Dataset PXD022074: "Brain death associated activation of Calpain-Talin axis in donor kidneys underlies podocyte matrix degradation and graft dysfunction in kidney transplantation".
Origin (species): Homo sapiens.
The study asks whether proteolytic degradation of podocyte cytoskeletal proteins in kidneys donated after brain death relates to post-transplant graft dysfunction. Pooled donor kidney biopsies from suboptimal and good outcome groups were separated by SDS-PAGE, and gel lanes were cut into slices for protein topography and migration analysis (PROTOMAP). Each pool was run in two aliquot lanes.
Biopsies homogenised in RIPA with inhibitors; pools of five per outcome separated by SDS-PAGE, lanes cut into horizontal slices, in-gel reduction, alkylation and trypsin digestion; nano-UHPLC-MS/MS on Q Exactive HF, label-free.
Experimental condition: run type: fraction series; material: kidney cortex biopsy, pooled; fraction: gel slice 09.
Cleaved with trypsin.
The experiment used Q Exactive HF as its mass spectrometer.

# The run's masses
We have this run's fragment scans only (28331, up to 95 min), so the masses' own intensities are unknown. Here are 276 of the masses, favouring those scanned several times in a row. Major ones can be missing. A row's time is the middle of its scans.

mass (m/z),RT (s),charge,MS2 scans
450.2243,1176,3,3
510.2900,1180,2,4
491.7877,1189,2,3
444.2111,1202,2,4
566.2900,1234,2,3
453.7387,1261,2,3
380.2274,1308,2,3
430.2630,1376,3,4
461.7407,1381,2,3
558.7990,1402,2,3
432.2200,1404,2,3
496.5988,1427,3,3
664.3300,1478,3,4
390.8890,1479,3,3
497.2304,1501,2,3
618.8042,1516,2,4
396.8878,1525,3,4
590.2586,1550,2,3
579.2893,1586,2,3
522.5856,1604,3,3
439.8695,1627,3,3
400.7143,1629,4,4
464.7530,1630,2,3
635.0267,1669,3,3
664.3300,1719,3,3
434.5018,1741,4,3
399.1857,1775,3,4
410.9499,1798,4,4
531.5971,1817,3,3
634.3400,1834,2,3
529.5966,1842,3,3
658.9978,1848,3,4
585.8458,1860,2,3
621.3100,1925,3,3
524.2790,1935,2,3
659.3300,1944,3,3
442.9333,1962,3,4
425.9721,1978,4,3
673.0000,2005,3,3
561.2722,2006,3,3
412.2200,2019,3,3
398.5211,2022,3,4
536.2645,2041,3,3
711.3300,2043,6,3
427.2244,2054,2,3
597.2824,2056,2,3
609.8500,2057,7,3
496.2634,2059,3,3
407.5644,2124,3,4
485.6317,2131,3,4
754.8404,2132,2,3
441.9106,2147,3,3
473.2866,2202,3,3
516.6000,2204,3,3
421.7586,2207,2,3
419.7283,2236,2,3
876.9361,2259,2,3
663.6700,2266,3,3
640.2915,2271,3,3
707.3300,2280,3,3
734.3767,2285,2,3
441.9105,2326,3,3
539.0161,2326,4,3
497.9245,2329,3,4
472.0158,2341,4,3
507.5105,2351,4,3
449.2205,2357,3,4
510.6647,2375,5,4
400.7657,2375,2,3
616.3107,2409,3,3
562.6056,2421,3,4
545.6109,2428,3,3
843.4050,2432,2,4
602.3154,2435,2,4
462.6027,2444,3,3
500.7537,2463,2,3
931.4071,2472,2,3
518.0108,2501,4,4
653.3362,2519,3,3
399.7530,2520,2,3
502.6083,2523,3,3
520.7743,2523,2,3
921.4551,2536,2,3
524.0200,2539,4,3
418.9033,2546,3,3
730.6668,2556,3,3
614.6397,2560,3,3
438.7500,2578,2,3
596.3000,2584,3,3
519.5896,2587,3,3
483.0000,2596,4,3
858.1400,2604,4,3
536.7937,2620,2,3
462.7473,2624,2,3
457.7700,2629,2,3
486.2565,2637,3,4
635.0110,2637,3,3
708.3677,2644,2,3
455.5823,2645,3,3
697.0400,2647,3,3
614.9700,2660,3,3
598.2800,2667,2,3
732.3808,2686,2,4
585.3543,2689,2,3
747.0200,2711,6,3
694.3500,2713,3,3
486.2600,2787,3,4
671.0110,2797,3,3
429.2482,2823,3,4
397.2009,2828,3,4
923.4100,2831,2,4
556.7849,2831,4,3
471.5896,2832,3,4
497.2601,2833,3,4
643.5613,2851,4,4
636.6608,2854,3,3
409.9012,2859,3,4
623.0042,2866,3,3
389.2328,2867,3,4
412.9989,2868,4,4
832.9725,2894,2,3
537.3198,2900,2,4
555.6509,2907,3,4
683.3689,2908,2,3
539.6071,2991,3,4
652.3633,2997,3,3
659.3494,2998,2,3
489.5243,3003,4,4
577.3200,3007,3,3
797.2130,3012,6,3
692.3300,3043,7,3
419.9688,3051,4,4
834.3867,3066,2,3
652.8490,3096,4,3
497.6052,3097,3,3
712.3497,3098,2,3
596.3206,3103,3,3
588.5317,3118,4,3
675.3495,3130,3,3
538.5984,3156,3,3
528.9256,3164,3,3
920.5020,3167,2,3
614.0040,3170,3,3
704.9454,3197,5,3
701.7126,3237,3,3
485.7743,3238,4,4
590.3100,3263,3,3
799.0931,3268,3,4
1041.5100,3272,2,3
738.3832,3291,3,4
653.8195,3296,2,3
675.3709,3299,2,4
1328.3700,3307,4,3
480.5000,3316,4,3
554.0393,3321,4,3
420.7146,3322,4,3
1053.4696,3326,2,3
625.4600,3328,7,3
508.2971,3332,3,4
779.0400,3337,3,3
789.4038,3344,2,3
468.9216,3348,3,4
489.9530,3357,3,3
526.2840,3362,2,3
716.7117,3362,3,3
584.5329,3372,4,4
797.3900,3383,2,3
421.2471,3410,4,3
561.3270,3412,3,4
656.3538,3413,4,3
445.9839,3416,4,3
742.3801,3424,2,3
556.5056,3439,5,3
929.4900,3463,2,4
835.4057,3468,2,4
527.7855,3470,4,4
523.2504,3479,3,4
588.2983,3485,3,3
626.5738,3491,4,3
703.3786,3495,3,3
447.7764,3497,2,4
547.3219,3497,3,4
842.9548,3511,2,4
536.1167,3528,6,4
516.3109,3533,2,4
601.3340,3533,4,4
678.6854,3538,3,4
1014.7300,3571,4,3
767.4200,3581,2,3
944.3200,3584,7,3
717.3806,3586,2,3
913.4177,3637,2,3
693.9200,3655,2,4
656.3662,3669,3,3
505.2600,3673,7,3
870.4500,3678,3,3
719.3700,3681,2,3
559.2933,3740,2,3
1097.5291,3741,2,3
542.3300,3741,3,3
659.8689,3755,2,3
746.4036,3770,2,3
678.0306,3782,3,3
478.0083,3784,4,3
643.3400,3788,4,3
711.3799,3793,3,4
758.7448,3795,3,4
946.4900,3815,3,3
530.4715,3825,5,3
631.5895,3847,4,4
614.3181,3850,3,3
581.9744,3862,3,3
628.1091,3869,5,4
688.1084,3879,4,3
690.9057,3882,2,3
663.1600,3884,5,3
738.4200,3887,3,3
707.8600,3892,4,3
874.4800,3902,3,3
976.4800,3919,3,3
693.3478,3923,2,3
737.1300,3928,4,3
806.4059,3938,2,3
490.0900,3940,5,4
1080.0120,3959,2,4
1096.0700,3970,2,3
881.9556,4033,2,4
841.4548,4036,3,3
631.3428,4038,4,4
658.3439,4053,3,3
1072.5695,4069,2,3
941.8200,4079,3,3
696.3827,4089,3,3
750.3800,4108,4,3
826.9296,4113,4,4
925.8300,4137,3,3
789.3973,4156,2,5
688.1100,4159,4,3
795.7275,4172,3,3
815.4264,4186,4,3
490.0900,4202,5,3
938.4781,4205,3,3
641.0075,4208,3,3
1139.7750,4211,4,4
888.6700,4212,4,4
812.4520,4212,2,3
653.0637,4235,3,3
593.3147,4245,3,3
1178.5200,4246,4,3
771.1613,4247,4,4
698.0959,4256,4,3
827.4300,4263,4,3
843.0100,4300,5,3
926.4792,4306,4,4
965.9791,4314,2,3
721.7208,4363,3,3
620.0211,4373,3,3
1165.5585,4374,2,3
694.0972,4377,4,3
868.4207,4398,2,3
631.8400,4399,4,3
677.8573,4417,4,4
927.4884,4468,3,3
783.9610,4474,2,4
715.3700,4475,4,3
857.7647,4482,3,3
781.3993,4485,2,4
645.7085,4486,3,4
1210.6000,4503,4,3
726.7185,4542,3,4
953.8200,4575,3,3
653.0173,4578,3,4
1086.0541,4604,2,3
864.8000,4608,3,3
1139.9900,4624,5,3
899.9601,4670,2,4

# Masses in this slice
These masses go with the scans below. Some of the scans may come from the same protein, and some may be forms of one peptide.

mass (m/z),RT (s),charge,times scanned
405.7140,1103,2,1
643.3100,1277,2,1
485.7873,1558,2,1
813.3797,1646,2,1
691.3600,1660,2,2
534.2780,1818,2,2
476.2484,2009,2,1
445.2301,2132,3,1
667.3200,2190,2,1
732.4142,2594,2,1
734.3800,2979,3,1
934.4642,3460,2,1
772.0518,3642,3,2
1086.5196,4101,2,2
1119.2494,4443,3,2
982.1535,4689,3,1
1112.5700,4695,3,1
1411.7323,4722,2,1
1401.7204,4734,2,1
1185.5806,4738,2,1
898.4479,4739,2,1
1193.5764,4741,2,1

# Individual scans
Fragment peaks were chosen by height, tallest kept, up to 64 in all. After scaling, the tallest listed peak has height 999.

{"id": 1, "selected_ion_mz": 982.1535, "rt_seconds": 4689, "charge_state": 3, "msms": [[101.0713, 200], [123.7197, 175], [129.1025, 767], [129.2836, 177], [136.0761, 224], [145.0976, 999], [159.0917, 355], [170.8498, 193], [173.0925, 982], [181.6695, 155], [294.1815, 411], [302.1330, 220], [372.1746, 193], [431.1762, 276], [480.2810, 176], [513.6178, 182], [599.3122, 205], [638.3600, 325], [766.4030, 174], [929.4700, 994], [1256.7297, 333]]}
Candidate sequences:
1. TAEELENEDLKLWTETIYQSASVFK: highly likely
Source protein: SEC14-like protein 1 (SEC14L1, Q92503)
Peak annotations: 101.0713: immonium Q, 129.1025: y1-H2O, 136.0761: immonium Y, 145.0976: a2, 159.0917: immonium W, 173.0925: b2, 294.1815: y2, 302.1330: b3, 372.1746: int EEL, 431.1762: b4, 480.2810: y4, 638.3600: y6, 766.4030: y7, 929.4700: y8

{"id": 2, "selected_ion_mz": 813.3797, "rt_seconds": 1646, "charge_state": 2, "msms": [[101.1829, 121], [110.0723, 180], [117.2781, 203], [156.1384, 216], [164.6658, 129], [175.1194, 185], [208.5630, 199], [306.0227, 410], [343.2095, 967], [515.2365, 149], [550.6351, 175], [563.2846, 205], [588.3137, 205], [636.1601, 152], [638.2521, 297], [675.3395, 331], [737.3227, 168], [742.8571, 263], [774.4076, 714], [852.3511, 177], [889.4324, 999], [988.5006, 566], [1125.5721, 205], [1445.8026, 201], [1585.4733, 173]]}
Candidate sequences:
1. (+26.02)-DSSGQHVDVSPTSQR: highly likely
Source protein: Aconitate hydratase, mitochondrial (ACO2, Q99798)
Peak annotations: 110.0723: immonium H, 175.1194: y1, 563.2846: y10²⁺, 588.3137: y5, 638.2521: b6, 675.3395: y6, 737.3227: b7, 742.8571: y14²⁺, 774.4076: y7, 852.3511: b8, 889.4324: y8, 988.5006: y9, 1125.5721: y10

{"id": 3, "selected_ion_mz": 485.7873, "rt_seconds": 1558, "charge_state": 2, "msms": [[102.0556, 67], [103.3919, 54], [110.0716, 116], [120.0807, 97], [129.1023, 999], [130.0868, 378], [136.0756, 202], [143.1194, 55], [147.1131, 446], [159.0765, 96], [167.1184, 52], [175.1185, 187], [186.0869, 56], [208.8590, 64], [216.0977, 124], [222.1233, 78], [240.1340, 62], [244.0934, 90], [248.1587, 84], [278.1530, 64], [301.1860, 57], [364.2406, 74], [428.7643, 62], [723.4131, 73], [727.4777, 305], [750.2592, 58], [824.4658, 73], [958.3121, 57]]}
Candidate sequences:
1. NELRPLTK: highly likely
Source protein: Mannosyl-oligosaccharide 1,2-alpha-mannosidase IC (MAN1C1, Q9NR34)
Peak annotations: 102.0556: immonium E, 129.1023: y1-H2O, 130.0868: y1-NH3, 147.1131: y1, 216.0977: a2, 244.0934: b2, 248.1587: y2, 364.2406: y6²⁺, 428.7643: y7²⁺, 723.4131: b6, 727.4777: y6, 824.4658: b7

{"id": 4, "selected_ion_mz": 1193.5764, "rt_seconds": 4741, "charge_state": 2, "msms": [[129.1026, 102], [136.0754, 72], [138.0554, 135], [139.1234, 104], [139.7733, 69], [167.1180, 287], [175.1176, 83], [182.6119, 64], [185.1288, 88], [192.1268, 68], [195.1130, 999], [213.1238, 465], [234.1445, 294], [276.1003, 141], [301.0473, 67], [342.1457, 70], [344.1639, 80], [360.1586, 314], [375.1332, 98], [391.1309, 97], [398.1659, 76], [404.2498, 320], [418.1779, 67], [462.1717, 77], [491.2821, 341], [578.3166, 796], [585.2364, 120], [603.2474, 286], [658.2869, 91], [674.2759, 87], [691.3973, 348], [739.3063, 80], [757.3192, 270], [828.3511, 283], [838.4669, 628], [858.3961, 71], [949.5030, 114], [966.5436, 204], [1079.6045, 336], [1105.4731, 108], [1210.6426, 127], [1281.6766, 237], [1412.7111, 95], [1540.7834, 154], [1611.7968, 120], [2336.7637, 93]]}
Candidate sequences:
1. (+42.01)-VAM(+15.99)QDATAQMAMLQFISSGLSK: more likely than not
Source protein: Aconitate hydratase, mitochondrial (ACO2, Q99798), if the peptide is right
Peak annotations: 129.1026: y1-H2O, 185.1288: a2, 195.1130: b2-H2O, 213.1238: b2, 234.1445: y2, 276.1003: int M(+15.99)Q, 342.1457: b3-H2O, 360.1586: b3, 391.1309: int M(+15.99)QD, 404.2498: y4, 491.2821: y5, 578.3166: y6, 585.2364: b5-H2O, 603.2474: b5, 674.2759: b6, 691.3973: y7, 757.3192: b7-H2O, 828.3511: b8-H2O, 838.4669: y8, 949.5030: y9-NH3, 966.5436: y9, 1079.6045: y10, 1105.4731: b10, 1210.6426: y11, 1281.6766: y12, 1412.7111: y13, 1540.7834: y14, 1611.7968: y15

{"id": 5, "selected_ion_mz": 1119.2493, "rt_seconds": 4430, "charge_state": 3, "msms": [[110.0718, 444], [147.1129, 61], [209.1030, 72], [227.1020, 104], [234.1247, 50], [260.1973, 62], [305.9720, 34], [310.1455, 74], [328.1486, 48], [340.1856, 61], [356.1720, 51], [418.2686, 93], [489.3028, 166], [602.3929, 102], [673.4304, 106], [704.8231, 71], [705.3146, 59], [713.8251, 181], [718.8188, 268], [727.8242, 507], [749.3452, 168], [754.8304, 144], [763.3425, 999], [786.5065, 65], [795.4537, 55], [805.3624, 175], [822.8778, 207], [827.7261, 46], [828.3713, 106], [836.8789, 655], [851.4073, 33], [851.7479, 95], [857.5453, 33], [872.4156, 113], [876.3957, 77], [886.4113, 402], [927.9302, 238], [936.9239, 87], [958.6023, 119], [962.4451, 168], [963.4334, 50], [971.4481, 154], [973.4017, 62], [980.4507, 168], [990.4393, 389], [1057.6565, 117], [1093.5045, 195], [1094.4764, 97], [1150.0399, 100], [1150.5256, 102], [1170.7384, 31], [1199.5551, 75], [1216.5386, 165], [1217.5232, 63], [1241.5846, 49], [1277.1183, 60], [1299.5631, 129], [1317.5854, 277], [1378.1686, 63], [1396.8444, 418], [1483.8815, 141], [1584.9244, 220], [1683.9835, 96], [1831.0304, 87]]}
Candidate sequences:
1. NFTGRNDANPETHAFVTSPEIVTALAIAGTLK: almost certain
Source protein: Aconitate hydratase, mitochondrial (ACO2, Q99798)
Peak annotations: 110.0718: immonium H, 147.1129: y1, 209.1030: int HA, 227.1020: int PE, 234.1247: a2, 260.1973: y2, 328.1486: int PET, 340.1856: int PEI, 356.1720: int HAF, 418.2686: y4, 489.3028: y5, 602.3929: y6, 673.4304: y7, 718.8188: b13-H2O²⁺, 727.8242: b13²⁺, 754.8304: b14-NH3²⁺, 763.3425: b14²⁺, 786.5065: y8, 805.3624: b7, 828.3713: b15-NH3²⁺, 836.8789: b15²⁺, 857.5453: y9, 876.3957: b8, 886.4113: b16²⁺, 927.9302: b17-H2O²⁺, 936.9239: b17²⁺, 958.6023: y10, 962.4451: a9, 971.4481: b18-H2O²⁺, 973.4017: b9-NH3, 980.4507: b18²⁺, 990.4393: b9, 1057.6565: y11, 1093.5045: b20²⁺, 1150.0399: b21²⁺, 1170.7384: y12, 1216.5386: b11, 1241.5846: b23-NH3²⁺, 1277.1183: b24-NH3²⁺, 1299.5631: b12-H2O, 1317.5854: b12, 1396.8444: y14, 1483.8815: y15, 1584.9244: y16, 1683.9835: y17, 1831.0304: y18

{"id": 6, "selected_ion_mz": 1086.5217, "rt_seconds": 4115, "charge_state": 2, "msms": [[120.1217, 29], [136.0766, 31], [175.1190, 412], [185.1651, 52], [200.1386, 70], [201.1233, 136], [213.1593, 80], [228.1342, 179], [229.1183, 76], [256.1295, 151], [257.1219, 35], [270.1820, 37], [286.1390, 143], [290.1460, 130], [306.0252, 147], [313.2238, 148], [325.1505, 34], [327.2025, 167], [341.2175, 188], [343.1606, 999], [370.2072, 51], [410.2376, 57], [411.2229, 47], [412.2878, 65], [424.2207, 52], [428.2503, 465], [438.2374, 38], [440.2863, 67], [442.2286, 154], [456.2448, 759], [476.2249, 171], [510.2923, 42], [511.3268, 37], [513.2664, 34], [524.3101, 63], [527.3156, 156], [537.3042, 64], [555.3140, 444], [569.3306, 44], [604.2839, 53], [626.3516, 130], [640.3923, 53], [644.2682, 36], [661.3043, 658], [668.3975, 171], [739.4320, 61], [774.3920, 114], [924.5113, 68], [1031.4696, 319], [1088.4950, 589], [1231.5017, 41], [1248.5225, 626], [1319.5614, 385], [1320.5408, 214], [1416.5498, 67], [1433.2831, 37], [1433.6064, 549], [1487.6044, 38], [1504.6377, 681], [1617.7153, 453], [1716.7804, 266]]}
Candidate sequences:
1. DLGGIVLANAC(+57.02)GPC(+57.02)IGQWDR: almost certain
Source protein: Aconitate hydratase, mitochondrial (ACO2, Q99798)
Peak annotations: 175.1190: y1, 185.1651: int IV-CO, 201.1233: a2, 213.1593: int IV, 228.1342: int LGG, 229.1183: b2, 257.1219: int ANA, 270.1820: int GIV, 286.1390: b3, 290.1460: y2, 325.1505: b4-H2O, 327.2025: int GGIV, 341.2175: int LGGI, 343.1606: b4, 370.2072: int LANA, 428.2503: a5, 438.2374: b5-H2O, 456.2448: b5, 476.2249: y3, 527.3156: a6, 537.3042: b6-H2O, 555.3140: b6, 604.2839: y4, 661.3043: y5, 668.3975: b7, 739.4320: b8, 774.3920: y6, 924.5113: b10, 1031.4696: y8, 1088.4950: y9, 1231.5017: y10-NH3, 1248.5225: y10, 1319.5614: y11, 1433.6064: y12, 1487.6044: y13-NH3, 1504.6377: y13, 1617.7153: y14, 1716.7804: y15

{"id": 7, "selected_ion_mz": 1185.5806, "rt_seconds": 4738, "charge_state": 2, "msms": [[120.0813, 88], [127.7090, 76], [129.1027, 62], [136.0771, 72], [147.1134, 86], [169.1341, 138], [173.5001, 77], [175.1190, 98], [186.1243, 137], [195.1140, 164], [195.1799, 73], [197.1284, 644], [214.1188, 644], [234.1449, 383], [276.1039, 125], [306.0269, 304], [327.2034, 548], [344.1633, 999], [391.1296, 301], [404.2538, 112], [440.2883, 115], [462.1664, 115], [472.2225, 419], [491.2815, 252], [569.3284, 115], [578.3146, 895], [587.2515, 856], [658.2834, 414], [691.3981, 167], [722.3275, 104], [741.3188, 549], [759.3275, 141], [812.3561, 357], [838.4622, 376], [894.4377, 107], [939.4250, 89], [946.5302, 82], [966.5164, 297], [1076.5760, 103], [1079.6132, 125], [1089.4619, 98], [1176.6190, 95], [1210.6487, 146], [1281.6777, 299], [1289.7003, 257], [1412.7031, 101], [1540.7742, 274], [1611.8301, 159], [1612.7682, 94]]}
Candidate sequences:
1. (+26.02)-VAM(+15.99)QDATAQMAMLQFISSGLSK: highly likely
Source protein: Aconitate hydratase, mitochondrial (ACO2, Q99798)
Peak annotations: 120.0813: immonium F, 129.1027: y1-H2O, 147.1134: y1, 169.1341: a2, 197.1284: b2, 234.1449: y2, 344.1633: b3, 391.1296: int M(+15.99)QD, 404.2538: y4, 462.1664: int AM(+15.99)QD, 472.2225: b4, 491.2815: y5, 578.3146: y6, 587.2515: b5, 658.2834: b6, 691.3981: y7, 741.3188: b7-H2O, 759.3275: b7, 812.3561: b8-H2O, 838.4622: y8, 966.5164: y9, 1079.6132: y10, 1089.4619: b10, 1210.6487: y11, 1281.6777: y12, 1412.7031: y13, 1540.7742: y14, 1611.8301: y15

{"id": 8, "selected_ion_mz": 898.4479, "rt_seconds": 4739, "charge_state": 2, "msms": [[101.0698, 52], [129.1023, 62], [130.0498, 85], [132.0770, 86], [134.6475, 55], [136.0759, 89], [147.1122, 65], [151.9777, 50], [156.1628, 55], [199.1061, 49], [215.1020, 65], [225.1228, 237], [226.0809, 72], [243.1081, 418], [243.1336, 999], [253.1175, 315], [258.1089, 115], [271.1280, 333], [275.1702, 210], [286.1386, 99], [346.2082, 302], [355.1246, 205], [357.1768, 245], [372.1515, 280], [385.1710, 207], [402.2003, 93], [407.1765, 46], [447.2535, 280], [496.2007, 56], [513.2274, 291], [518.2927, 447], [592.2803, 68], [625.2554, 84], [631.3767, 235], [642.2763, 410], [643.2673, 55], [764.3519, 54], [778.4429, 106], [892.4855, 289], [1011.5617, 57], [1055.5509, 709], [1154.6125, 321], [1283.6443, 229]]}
Candidate sequences:
1. (+42.01)-DINQEVYNFLATAGAK: more likely than not
Source protein: Aconitate hydratase, mitochondrial (ACO2, Q99798), if the peptide is right
Peak annotations: 101.0698: immonium Q, 129.1023: y1-H2O, 130.0498: a1, 136.0759: immonium Y, 147.1122: y1, 243.1081: int NQ, 243.1336: a2, 253.1175: b2-H2O, 258.1089: int QE, 271.1280: b2, 275.1702: y3, 346.2082: y4, 357.1768: a3, 372.1515: int NQE, 385.1710: b3, 447.2535: y5, 496.2007: b4-NH3, 513.2274: b4, 518.2927: y6, 631.3767: y7, 642.2763: b5, 778.4429: y8, 892.4855: y9, 1055.5509: y10, 1154.6125: y11, 1283.6443: y12

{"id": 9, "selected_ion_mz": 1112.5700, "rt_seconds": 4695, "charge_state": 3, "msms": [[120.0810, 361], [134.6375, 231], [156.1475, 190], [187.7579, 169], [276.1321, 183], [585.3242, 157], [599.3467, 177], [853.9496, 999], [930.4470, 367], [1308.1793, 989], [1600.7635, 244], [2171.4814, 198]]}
Candidate sequences:
1. LGFSNSNPAQDLERVPPGLLALDNMLYFSR with an M+1 precursor: about even
2. LGFSNSN(+0.98)PAQDLERVPPGLLALDNMLYFSR: less likely
3. LGFSN(+0.98)SNPAQDLERVPPGLLALDNMLYFSR: less likely
Deamidation and a 13C precursor both add about 1 Da.
Source protein: Engulfment and cell motility protein 3 (ELMO3, Q96BJ8), if the peptide is right
Peak annotations for the leading candidate: 120.0810: immonium F, 853.9496: y15²⁺, 930.4470: y7, 1308.1793: y23²⁺

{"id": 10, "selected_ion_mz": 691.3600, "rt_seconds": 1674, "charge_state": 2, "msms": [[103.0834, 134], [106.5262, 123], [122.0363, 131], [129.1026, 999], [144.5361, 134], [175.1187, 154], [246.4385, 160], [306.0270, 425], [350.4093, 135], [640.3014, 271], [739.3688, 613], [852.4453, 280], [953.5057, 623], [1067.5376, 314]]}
Candidate sequences:
1. GEKNTIVTSYNR: almost certain
Source protein: Aconitate hydratase, mitochondrial (ACO2, Q99798)
Peak annotations: 175.1187: y1, 640.3014: y5, 739.3688: y6, 852.4453: y7, 953.5057: y8, 1067.5376: y9

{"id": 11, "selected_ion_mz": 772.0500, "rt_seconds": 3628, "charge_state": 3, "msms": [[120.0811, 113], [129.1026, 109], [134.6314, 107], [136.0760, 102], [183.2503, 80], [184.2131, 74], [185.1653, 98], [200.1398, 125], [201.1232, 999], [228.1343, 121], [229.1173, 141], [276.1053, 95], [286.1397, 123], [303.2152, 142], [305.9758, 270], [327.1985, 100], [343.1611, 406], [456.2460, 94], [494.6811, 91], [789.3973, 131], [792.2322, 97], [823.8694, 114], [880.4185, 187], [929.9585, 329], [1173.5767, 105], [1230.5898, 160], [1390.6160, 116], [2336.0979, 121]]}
Relative to scan 6, the neutral mass is about 142.10 Da heavier. Shared peaks include scan 6's b2, b3, b4 and b5. Shifted by that mass: scan 6's y8 to 1173.5767 (y9 here), y9 to 1230.5898 (y10 here), y10 to 1390.6160 (y11 here).
Candidate sequences:
1. DLGGIVLANAC(+57.02)GPC(+71.04)IGQWDRK: more likely than not
Source protein: Aconitate hydratase, mitochondrial (ACO2, Q99798), if the peptide is right
Peak annotations: 129.1026: y1-H2O, 201.1232: a2, 228.1343: int LGG, 229.1173: b2, 286.1397: b3, 303.2152: y2, 327.1985: int GGIV, 343.1611: b4, 456.2460: b5, 789.3973: y6, 823.8694: y14²⁺, 880.4185: y15²⁺, 929.9585: y16²⁺, 1173.5767: y9, 1230.5898: y10, 1390.6160: y11

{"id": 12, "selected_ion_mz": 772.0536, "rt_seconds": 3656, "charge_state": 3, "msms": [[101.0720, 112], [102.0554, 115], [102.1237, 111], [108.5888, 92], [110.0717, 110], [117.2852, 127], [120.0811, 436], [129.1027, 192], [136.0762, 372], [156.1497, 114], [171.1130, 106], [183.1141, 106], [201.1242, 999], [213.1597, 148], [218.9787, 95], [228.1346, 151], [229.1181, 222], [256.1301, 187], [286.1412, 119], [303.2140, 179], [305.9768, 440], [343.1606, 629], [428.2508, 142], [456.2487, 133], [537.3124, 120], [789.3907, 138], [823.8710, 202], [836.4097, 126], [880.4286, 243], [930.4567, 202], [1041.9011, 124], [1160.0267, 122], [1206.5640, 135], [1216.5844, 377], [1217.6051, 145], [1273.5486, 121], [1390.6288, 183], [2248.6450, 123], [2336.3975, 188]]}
Relative to scan 6, the neutral mass is about 142.11 Da heavier. Recurring here: scan 6's b2, b3, b4 and b5. Shifted by that mass: scan 6's y10 to 1390.6288 (y11 here).
Candidate sequences:
1. DLGGIVLANAC(+71.04)GPC(+57.02)IGQWDRK: more likely than not
Source protein: Aconitate hydratase, mitochondrial (ACO2, Q99798), if the peptide is right
Peak annotations: 101.0720: immonium Q, 129.1027: y1-H2O, 171.1130: int LG, 201.1242: a2, 213.1597: int IV, 228.1346: int LGG, 229.1181: b2, 286.1412: b3, 303.2140: y2, 343.1606: b4, 428.2508: a5, 456.2487: b5, 537.3124: b6-H2O, 789.3907: y6, 823.8710: y14²⁺, 880.4286: y15²⁺, 1216.5844: y10, 1390.6288: y11

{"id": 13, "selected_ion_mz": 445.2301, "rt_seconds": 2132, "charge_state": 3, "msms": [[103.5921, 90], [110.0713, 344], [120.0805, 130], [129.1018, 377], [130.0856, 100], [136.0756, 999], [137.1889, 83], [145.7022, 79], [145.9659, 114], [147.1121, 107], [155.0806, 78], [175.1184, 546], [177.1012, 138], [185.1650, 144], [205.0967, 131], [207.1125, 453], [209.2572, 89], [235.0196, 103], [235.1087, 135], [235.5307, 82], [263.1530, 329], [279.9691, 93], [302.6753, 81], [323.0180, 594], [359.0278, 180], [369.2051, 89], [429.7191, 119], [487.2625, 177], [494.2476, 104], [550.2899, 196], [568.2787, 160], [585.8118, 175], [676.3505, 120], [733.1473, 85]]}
Candidate sequences:
1. YALQFADGHRR: almost certain
Source protein: Engulfment and cell motility protein 3 (ELMO3, Q96BJ8)
Peak annotations: 110.0713: immonium H, 120.0805: immonium F, 136.0756: immonium Y, 175.1184: y1, 207.1125: a2, 235.1087: b2, 263.1530: y4²⁺, 429.7191: y7²⁺, 550.2899: y9²⁺, 585.8118: y10²⁺, 676.3505: b6-H2O

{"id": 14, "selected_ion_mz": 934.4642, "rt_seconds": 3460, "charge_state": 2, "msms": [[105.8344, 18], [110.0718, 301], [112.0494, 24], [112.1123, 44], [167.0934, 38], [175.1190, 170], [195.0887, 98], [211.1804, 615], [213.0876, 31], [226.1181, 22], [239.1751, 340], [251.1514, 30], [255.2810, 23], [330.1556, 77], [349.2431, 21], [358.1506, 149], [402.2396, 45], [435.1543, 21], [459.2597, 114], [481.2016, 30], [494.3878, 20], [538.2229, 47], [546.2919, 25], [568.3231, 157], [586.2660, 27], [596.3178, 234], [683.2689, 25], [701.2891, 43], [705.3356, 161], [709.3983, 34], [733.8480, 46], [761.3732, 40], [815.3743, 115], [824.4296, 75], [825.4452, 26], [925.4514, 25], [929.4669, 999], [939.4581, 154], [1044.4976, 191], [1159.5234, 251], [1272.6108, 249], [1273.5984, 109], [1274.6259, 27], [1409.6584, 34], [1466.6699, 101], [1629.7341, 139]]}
Candidate sequences:
1. (+26.02)-IVYGHLDDPASQEIER: more likely than not
Source protein: Aconitate hydratase, mitochondrial (ACO2, Q99798), if the peptide is right
Peak annotations: 110.0718: immonium H, 112.1123: a1, 167.0934: int GH-CO, 175.1190: y1, 195.0887: int GH, 211.1804: a2, 213.0876: int DP, 239.1751: b2, 251.1514: int HL, 358.1506: int YGH, 402.2396: b3, 459.2597: b4, 481.2016: int HLDD, 546.2919: y4, 568.3231: a5, 596.3178: b5, 705.3356: y12²⁺, 709.3983: b6, 733.8480: y13²⁺, 761.3732: y6, 815.3743: y14²⁺, 824.4296: b7, 925.4514: prec-H2O²⁺, 929.4669: y8, 939.4581: b8, 1044.4976: y9, 1159.5234: y10, 1272.6108: y11, 1409.6584: y12, 1466.6699: y13, 1629.7341: y14

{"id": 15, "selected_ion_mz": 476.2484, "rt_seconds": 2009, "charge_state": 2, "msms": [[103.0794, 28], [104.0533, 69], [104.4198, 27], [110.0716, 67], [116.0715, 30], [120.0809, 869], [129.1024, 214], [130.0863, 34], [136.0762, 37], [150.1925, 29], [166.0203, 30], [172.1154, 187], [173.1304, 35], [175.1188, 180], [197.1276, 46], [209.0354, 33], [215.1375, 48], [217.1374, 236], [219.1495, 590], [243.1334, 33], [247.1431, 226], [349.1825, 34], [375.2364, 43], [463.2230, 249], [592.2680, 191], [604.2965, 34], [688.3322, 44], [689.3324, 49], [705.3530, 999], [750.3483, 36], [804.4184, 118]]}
Candidate sequences:
1. FVLENSSR: almost certain
Source protein: Engulfment and cell motility protein 3 (ELMO3, Q96BJ8)
Peak annotations: 120.0809: immonium F, 175.1188: y1, 215.1375: int LE-CO, 219.1495: a2, 243.1334: int LE, 247.1431: b2, 349.1825: y3, 463.2230: y4, 592.2680: y5, 688.3322: y6-NH3, 705.3530: y6, 804.4184: y7

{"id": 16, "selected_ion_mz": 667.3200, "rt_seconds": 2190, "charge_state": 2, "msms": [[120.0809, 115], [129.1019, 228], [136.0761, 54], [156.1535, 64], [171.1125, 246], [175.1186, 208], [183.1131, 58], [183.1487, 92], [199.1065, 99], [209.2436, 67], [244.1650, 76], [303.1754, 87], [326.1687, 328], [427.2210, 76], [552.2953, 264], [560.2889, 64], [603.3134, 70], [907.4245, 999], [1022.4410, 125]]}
Candidate sequences:
1. TPLDPYSQEQR: almost certain
Source protein: Engulfment and cell motility protein 3 (ELMO3, Q96BJ8)
Peak annotations: 136.0761: immonium Y, 171.1125: a2, 175.1186: y1, 199.1065: b2, 303.1754: y2, 326.1687: int PLD, 427.2210: b4, 560.2889: y4, 907.4245: y7, 1022.4410: y8

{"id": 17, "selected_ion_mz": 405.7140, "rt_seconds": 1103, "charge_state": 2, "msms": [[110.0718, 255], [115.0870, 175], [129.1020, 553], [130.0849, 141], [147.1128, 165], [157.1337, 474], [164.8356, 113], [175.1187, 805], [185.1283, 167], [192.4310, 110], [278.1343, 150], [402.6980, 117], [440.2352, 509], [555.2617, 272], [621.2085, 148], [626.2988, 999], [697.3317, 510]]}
Candidate sequences:
1. LAADQHR: almost certain
Source protein: Thrombomodulin (THBD, P07204)
Peak annotations: 110.0718: immonium H, 157.1337: a2, 175.1187: y1, 185.1283: b2, 278.1343: y4²⁺, 440.2352: y3, 555.2617: y4, 626.2988: y5, 697.3317: y6

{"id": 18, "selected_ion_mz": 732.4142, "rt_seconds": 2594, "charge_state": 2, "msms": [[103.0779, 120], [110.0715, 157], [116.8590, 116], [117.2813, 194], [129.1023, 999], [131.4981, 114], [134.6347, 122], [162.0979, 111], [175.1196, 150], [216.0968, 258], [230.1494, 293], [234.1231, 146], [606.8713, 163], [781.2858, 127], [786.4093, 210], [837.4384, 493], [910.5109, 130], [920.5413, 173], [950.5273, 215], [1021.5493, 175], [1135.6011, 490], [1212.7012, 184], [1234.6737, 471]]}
Candidate sequences:
1. TKVNALTYGEVLR: almost certain
Source protein: Engulfment and cell motility protein 3 (ELMO3, Q96BJ8)
Peak annotations: 175.1196: y1, 230.1494: b2, 837.4384: y7, 950.5273: y8, 1021.5493: y9, 1135.6011: y10, 1234.6737: y11

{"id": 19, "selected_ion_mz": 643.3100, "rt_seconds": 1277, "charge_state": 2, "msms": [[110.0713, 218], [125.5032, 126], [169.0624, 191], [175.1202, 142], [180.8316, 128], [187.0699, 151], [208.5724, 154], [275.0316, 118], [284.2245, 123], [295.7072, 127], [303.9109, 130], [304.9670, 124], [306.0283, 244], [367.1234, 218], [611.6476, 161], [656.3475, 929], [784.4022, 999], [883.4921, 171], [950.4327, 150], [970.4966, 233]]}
Candidate sequences:
1. EGESVQGSHVTR: almost certain
Source protein: SEC14-like protein 1 (SEC14L1, Q92503)
Peak annotations: 110.0713: immonium H, 169.0624: b2-H2O, 175.1202: y1, 187.0699: b2, 656.3475: y6, 784.4022: y7, 883.4921: y8, 970.4966: y9

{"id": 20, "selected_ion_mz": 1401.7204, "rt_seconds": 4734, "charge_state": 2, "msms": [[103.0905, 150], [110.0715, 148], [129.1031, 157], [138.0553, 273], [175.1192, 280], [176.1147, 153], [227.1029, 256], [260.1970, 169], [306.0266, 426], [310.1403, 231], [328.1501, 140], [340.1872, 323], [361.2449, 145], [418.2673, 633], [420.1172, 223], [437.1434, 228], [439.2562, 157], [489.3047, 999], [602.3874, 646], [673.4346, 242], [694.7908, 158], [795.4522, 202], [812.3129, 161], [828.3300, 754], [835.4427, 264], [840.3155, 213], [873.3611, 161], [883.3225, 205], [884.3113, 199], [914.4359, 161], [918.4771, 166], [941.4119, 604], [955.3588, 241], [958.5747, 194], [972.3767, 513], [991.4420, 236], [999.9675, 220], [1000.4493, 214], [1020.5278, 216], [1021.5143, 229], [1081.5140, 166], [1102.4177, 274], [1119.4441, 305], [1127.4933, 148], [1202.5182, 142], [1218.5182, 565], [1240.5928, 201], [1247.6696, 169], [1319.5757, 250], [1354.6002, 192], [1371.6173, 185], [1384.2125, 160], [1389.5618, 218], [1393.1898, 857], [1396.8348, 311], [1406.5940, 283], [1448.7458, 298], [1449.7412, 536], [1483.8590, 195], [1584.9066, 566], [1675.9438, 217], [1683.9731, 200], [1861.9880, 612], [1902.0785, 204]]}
Relative to scan 5, this peptide measures about 553.30 Da lighter. Recurring here: scan 5's y4, y5, y6, y7, y14, y15, y16 and y17. Moved by the same mass: scan 5's b9 to 437.1434 (b4 here).
Candidate sequences:
1. NDANPETHAFVTSPEIVTALAIAGTLK, carrying a sodium ion in place of a proton (+21.982 Da) at an undetermined site: highly likely
Source protein: Aconitate hydratase, mitochondrial (ACO2, Q99798)
Peak annotations: 110.0715: immonium H, 129.1031: y1-H2O, 227.1029: int PE, 260.1970: y2, 310.1403: int PET-H2O, 328.1501: int PET, 340.1872: int PEI, 361.2449: y3, 418.2673: y4, 420.1172: b4-NH3, 437.1434: b4, 439.2562: int PEIV, 489.3047: y5, 602.3874: y6, 673.4346: y7, 694.7908: b13-H2O²⁺, 883.3225: b8-H2O, 884.3113: b8-NH3, 955.3588: b9-NH3, 958.5747: y10, 972.3767: b9, 999.9675: b19-H2O²⁺, 1000.4493: b19-NH3²⁺, 1102.4177: b10-NH3, 1119.4441: b10, 1218.5182: b11, 1319.5757: b12, 1389.5618: b13-NH3, 1393.1898: prec-NH3²⁺, 1396.8348: y14, 1406.5940: b13, 1483.8590: y15, 1584.9066: y16, 1683.9731: y17, 1902.0785: y19

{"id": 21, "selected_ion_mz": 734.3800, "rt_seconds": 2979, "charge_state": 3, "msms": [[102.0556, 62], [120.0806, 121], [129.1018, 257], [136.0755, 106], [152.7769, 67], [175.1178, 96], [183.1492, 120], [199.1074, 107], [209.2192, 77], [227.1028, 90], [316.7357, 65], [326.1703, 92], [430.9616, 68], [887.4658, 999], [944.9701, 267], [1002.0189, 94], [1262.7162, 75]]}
Candidate sequences:
1. TPLDPYSQEQREQLQVLR with an M+1 precursor: about even
Source protein: Engulfment and cell motility protein 3 (ELMO3, Q96BJ8), if the peptide is right
Peak annotations: 102.0556: immonium E, 136.0755: immonium Y, 175.1178: y1, 199.1074: b2, 326.1703: int PLD, 887.4658: y14²⁺, 944.9701: y15²⁺

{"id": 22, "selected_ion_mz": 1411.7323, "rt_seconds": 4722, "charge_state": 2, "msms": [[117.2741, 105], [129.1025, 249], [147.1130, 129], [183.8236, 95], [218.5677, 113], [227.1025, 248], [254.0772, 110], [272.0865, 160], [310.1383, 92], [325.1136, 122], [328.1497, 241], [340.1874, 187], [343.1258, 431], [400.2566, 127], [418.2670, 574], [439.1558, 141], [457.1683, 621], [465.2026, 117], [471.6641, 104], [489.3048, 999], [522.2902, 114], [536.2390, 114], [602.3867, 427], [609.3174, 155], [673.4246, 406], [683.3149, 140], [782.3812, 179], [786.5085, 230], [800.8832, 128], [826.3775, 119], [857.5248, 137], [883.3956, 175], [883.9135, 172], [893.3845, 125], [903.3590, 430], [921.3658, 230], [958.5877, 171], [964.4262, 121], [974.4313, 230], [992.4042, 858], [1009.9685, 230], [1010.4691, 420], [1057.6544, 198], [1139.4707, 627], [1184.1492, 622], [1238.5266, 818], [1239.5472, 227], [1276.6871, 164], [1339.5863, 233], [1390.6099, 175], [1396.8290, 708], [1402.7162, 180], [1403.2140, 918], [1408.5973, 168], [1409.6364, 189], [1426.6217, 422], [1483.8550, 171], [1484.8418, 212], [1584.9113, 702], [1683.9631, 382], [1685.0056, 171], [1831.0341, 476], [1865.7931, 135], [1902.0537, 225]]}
Against scan 20, this peptide measures about 20.02 Da heavier. Shared peaks include that scan's y5, y6, y7, y10, y14, y15, y16 and y17. Moved by the same mass: scan 20's b4 to 457.1683, b9 to 992.4042, b10 to 1139.4707, b11 to 1238.5266, b12 to 1339.5863.
Candidate sequences:
1. (+42.01)-NDANPETHAFVTSPEIVTALAIAGTLK: highly likely
Source protein: Aconitate hydratase, mitochondrial (ACO2, Q99798)
Peak annotations: 129.1025: y1-H2O, 147.1130: y1, 227.1025: int PE, 254.0772: b2-H2O, 272.0865: b2, 310.1383: int PET-H2O, 325.1136: b3-H2O, 328.1497: int PET, 340.1874: int PEI, 343.1258: b3, 400.2566: y4-H2O, 418.2670: y4, 439.1558: b4-H2O, 457.1683: b4, 489.3048: y5, 602.3867: y6, 673.4246: y7, 683.3149: int PETHAF, 786.5085: y8, 883.3956: b16²⁺, 903.3590: b8-H2O, 921.3658: b8, 958.5877: y10, 992.4042: b9, 1009.9685: b19-H2O²⁺, 1010.4691: b19-NH3²⁺, 1057.6544: y11, 1139.4707: b10, 1238.5266: b11, 1339.5863: b12, 1396.8290: y14, 1402.7162: prec-H2O²⁺, 1403.2140: prec-NH3²⁺, 1408.5973: b13-H2O, 1426.6217: b13, 1483.8550: y15, 1584.9113: y16, 1683.9631: y17, 1831.0341: y18

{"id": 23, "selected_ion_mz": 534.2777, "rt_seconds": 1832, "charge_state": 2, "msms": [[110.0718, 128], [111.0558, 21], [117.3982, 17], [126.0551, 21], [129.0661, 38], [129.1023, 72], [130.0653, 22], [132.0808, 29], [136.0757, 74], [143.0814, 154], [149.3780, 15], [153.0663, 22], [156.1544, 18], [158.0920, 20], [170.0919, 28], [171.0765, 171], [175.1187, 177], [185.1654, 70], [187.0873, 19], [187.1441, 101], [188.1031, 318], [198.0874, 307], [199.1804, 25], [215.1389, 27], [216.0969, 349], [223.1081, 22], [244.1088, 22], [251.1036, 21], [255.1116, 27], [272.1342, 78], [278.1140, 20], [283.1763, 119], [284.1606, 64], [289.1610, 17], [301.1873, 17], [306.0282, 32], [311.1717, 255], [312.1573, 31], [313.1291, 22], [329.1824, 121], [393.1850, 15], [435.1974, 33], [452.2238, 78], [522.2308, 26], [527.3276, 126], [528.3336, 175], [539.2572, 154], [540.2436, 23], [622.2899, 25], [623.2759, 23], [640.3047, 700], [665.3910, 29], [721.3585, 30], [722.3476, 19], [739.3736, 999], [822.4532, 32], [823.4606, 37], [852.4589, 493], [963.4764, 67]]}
Relative to scan 10, the neutral mass is about 314.16 Da lighter. The peaks in common include scan 10's y1, y5, y6 and y7.
Candidate sequences:
1. NTIVTSYNR: almost certain
Source protein: Aconitate hydratase, mitochondrial (ACO2, Q99798)
Peak annotations: 136.0757: immonium Y, 158.0920: y1-NH3, 175.1187: y1, 187.1441: int TI-CO, 188.1031: a2, 198.0874: b2-H2O, 215.1389: int TI, 216.0969: b2, 223.1081: int SY-CO, 251.1036: int SY, 272.1342: y2-NH3, 278.1140: int YN, 289.1610: y2, 301.1873: a3, 311.1717: b3-H2O, 312.1573: b3-NH3, 329.1824: b3, 435.1974: y3-NH3, 452.2238: y3, 522.2308: y4-NH3, 539.2572: y4, 622.2899: y5-H2O, 623.2759: y5-NH3, 640.3047: y5, 721.3585: y6-H2O, 722.3476: y6-NH3, 739.3736: y6, 852.4589: y7

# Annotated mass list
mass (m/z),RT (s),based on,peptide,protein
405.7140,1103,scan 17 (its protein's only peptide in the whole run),LAADQHR,THBD (rests on one peptide)
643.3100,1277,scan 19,EGESVQGSHVTR,SEC14L1
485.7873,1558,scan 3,NELRPLTK,MAN1C1
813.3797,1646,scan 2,(+26.02)-DSSGQHVDVSPTSQR,ACO2
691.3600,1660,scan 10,GEKNTIVTSYNR,ACO2
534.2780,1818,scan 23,NTIVTSYNR,ACO2
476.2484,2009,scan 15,FVLENSSR,ELMO3
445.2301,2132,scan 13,YALQFADGHRR,ELMO3
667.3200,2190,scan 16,TPLDPYSQEQR,ELMO3
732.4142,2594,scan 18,TKVNALTYGEVLR,ELMO3
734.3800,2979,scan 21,TPLDPYSQEQREQLQVLR with an M+1 precursor (uncertain),"ELMO3, if the peptide is right"
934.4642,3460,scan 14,(+26.02)-IVYGHLDDPASQEIER (uncertain),"ACO2, if the peptide is right"
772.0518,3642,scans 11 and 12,DLGGIVLANAC(+71.04)GPC(+57.02)IGQWDRK (uncertain),"ACO2, if the peptide is right"
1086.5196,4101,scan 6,DLGGIVLANAC(+57.02)GPC(+57.02)IGQWDR,ACO2
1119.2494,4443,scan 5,NFTGRNDANPETHAFVTSPEIVTALAIAGTLK,ACO2
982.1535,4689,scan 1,TAEELENEDLKLWTETIYQSASVFK,SEC14L1
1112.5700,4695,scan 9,LGFSNSNPAQDLERVPPGLLALDNMLYFSR with an M+1 precursor (only a guess),"ELMO3, if the peptide is right"
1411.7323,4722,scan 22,(+42.01)-NDANPETHAFVTSPEIVTALAIAGTLK,ACO2
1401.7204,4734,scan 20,"NDANPETHAFVTSPEIVTALAIAGTLK plus a sodium ion in place of a proton (+21.982 Da), site not determined",ACO2
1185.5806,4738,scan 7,(+26.02)-VAM(+15.99)QDATAQMAMLQFISSGLSK,ACO2
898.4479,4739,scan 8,(+42.01)-DINQEVYNFLATAGAK (uncertain),"ACO2, if the peptide is right"
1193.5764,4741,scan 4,(+42.01)-VAM(+15.99)QDATAQMAMLQFISSGLSK (uncertain),"ACO2, if the peptide is right"

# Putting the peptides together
- Scans 1 and 19: 2 peptides of SEC14-like protein 1 (SEC14L1, Q92503). These scans cover residues 508-532 and 616-627 of its 715 residues.
- Scans 2, 5, 6, 7, 10, 20, 22 and 23: 7 peptides of Aconitate hydratase, mitochondrial (ACO2, Q99798). These scans cover residues 96-117, 438-457, 463-506 and 550-564 of its 780 residues. Scans 4, 8, 11, 12 and 14 may belong here too.
- Scans 13, 15, 16 and 18: 4 peptides of Engulfment and cell motility protein 3 (ELMO3, Q96BJ8). These scans cover residues 49-59, 299-309, 385-392 and 491-503 of its 720 residues. Scans 9 and 21 may belong here too.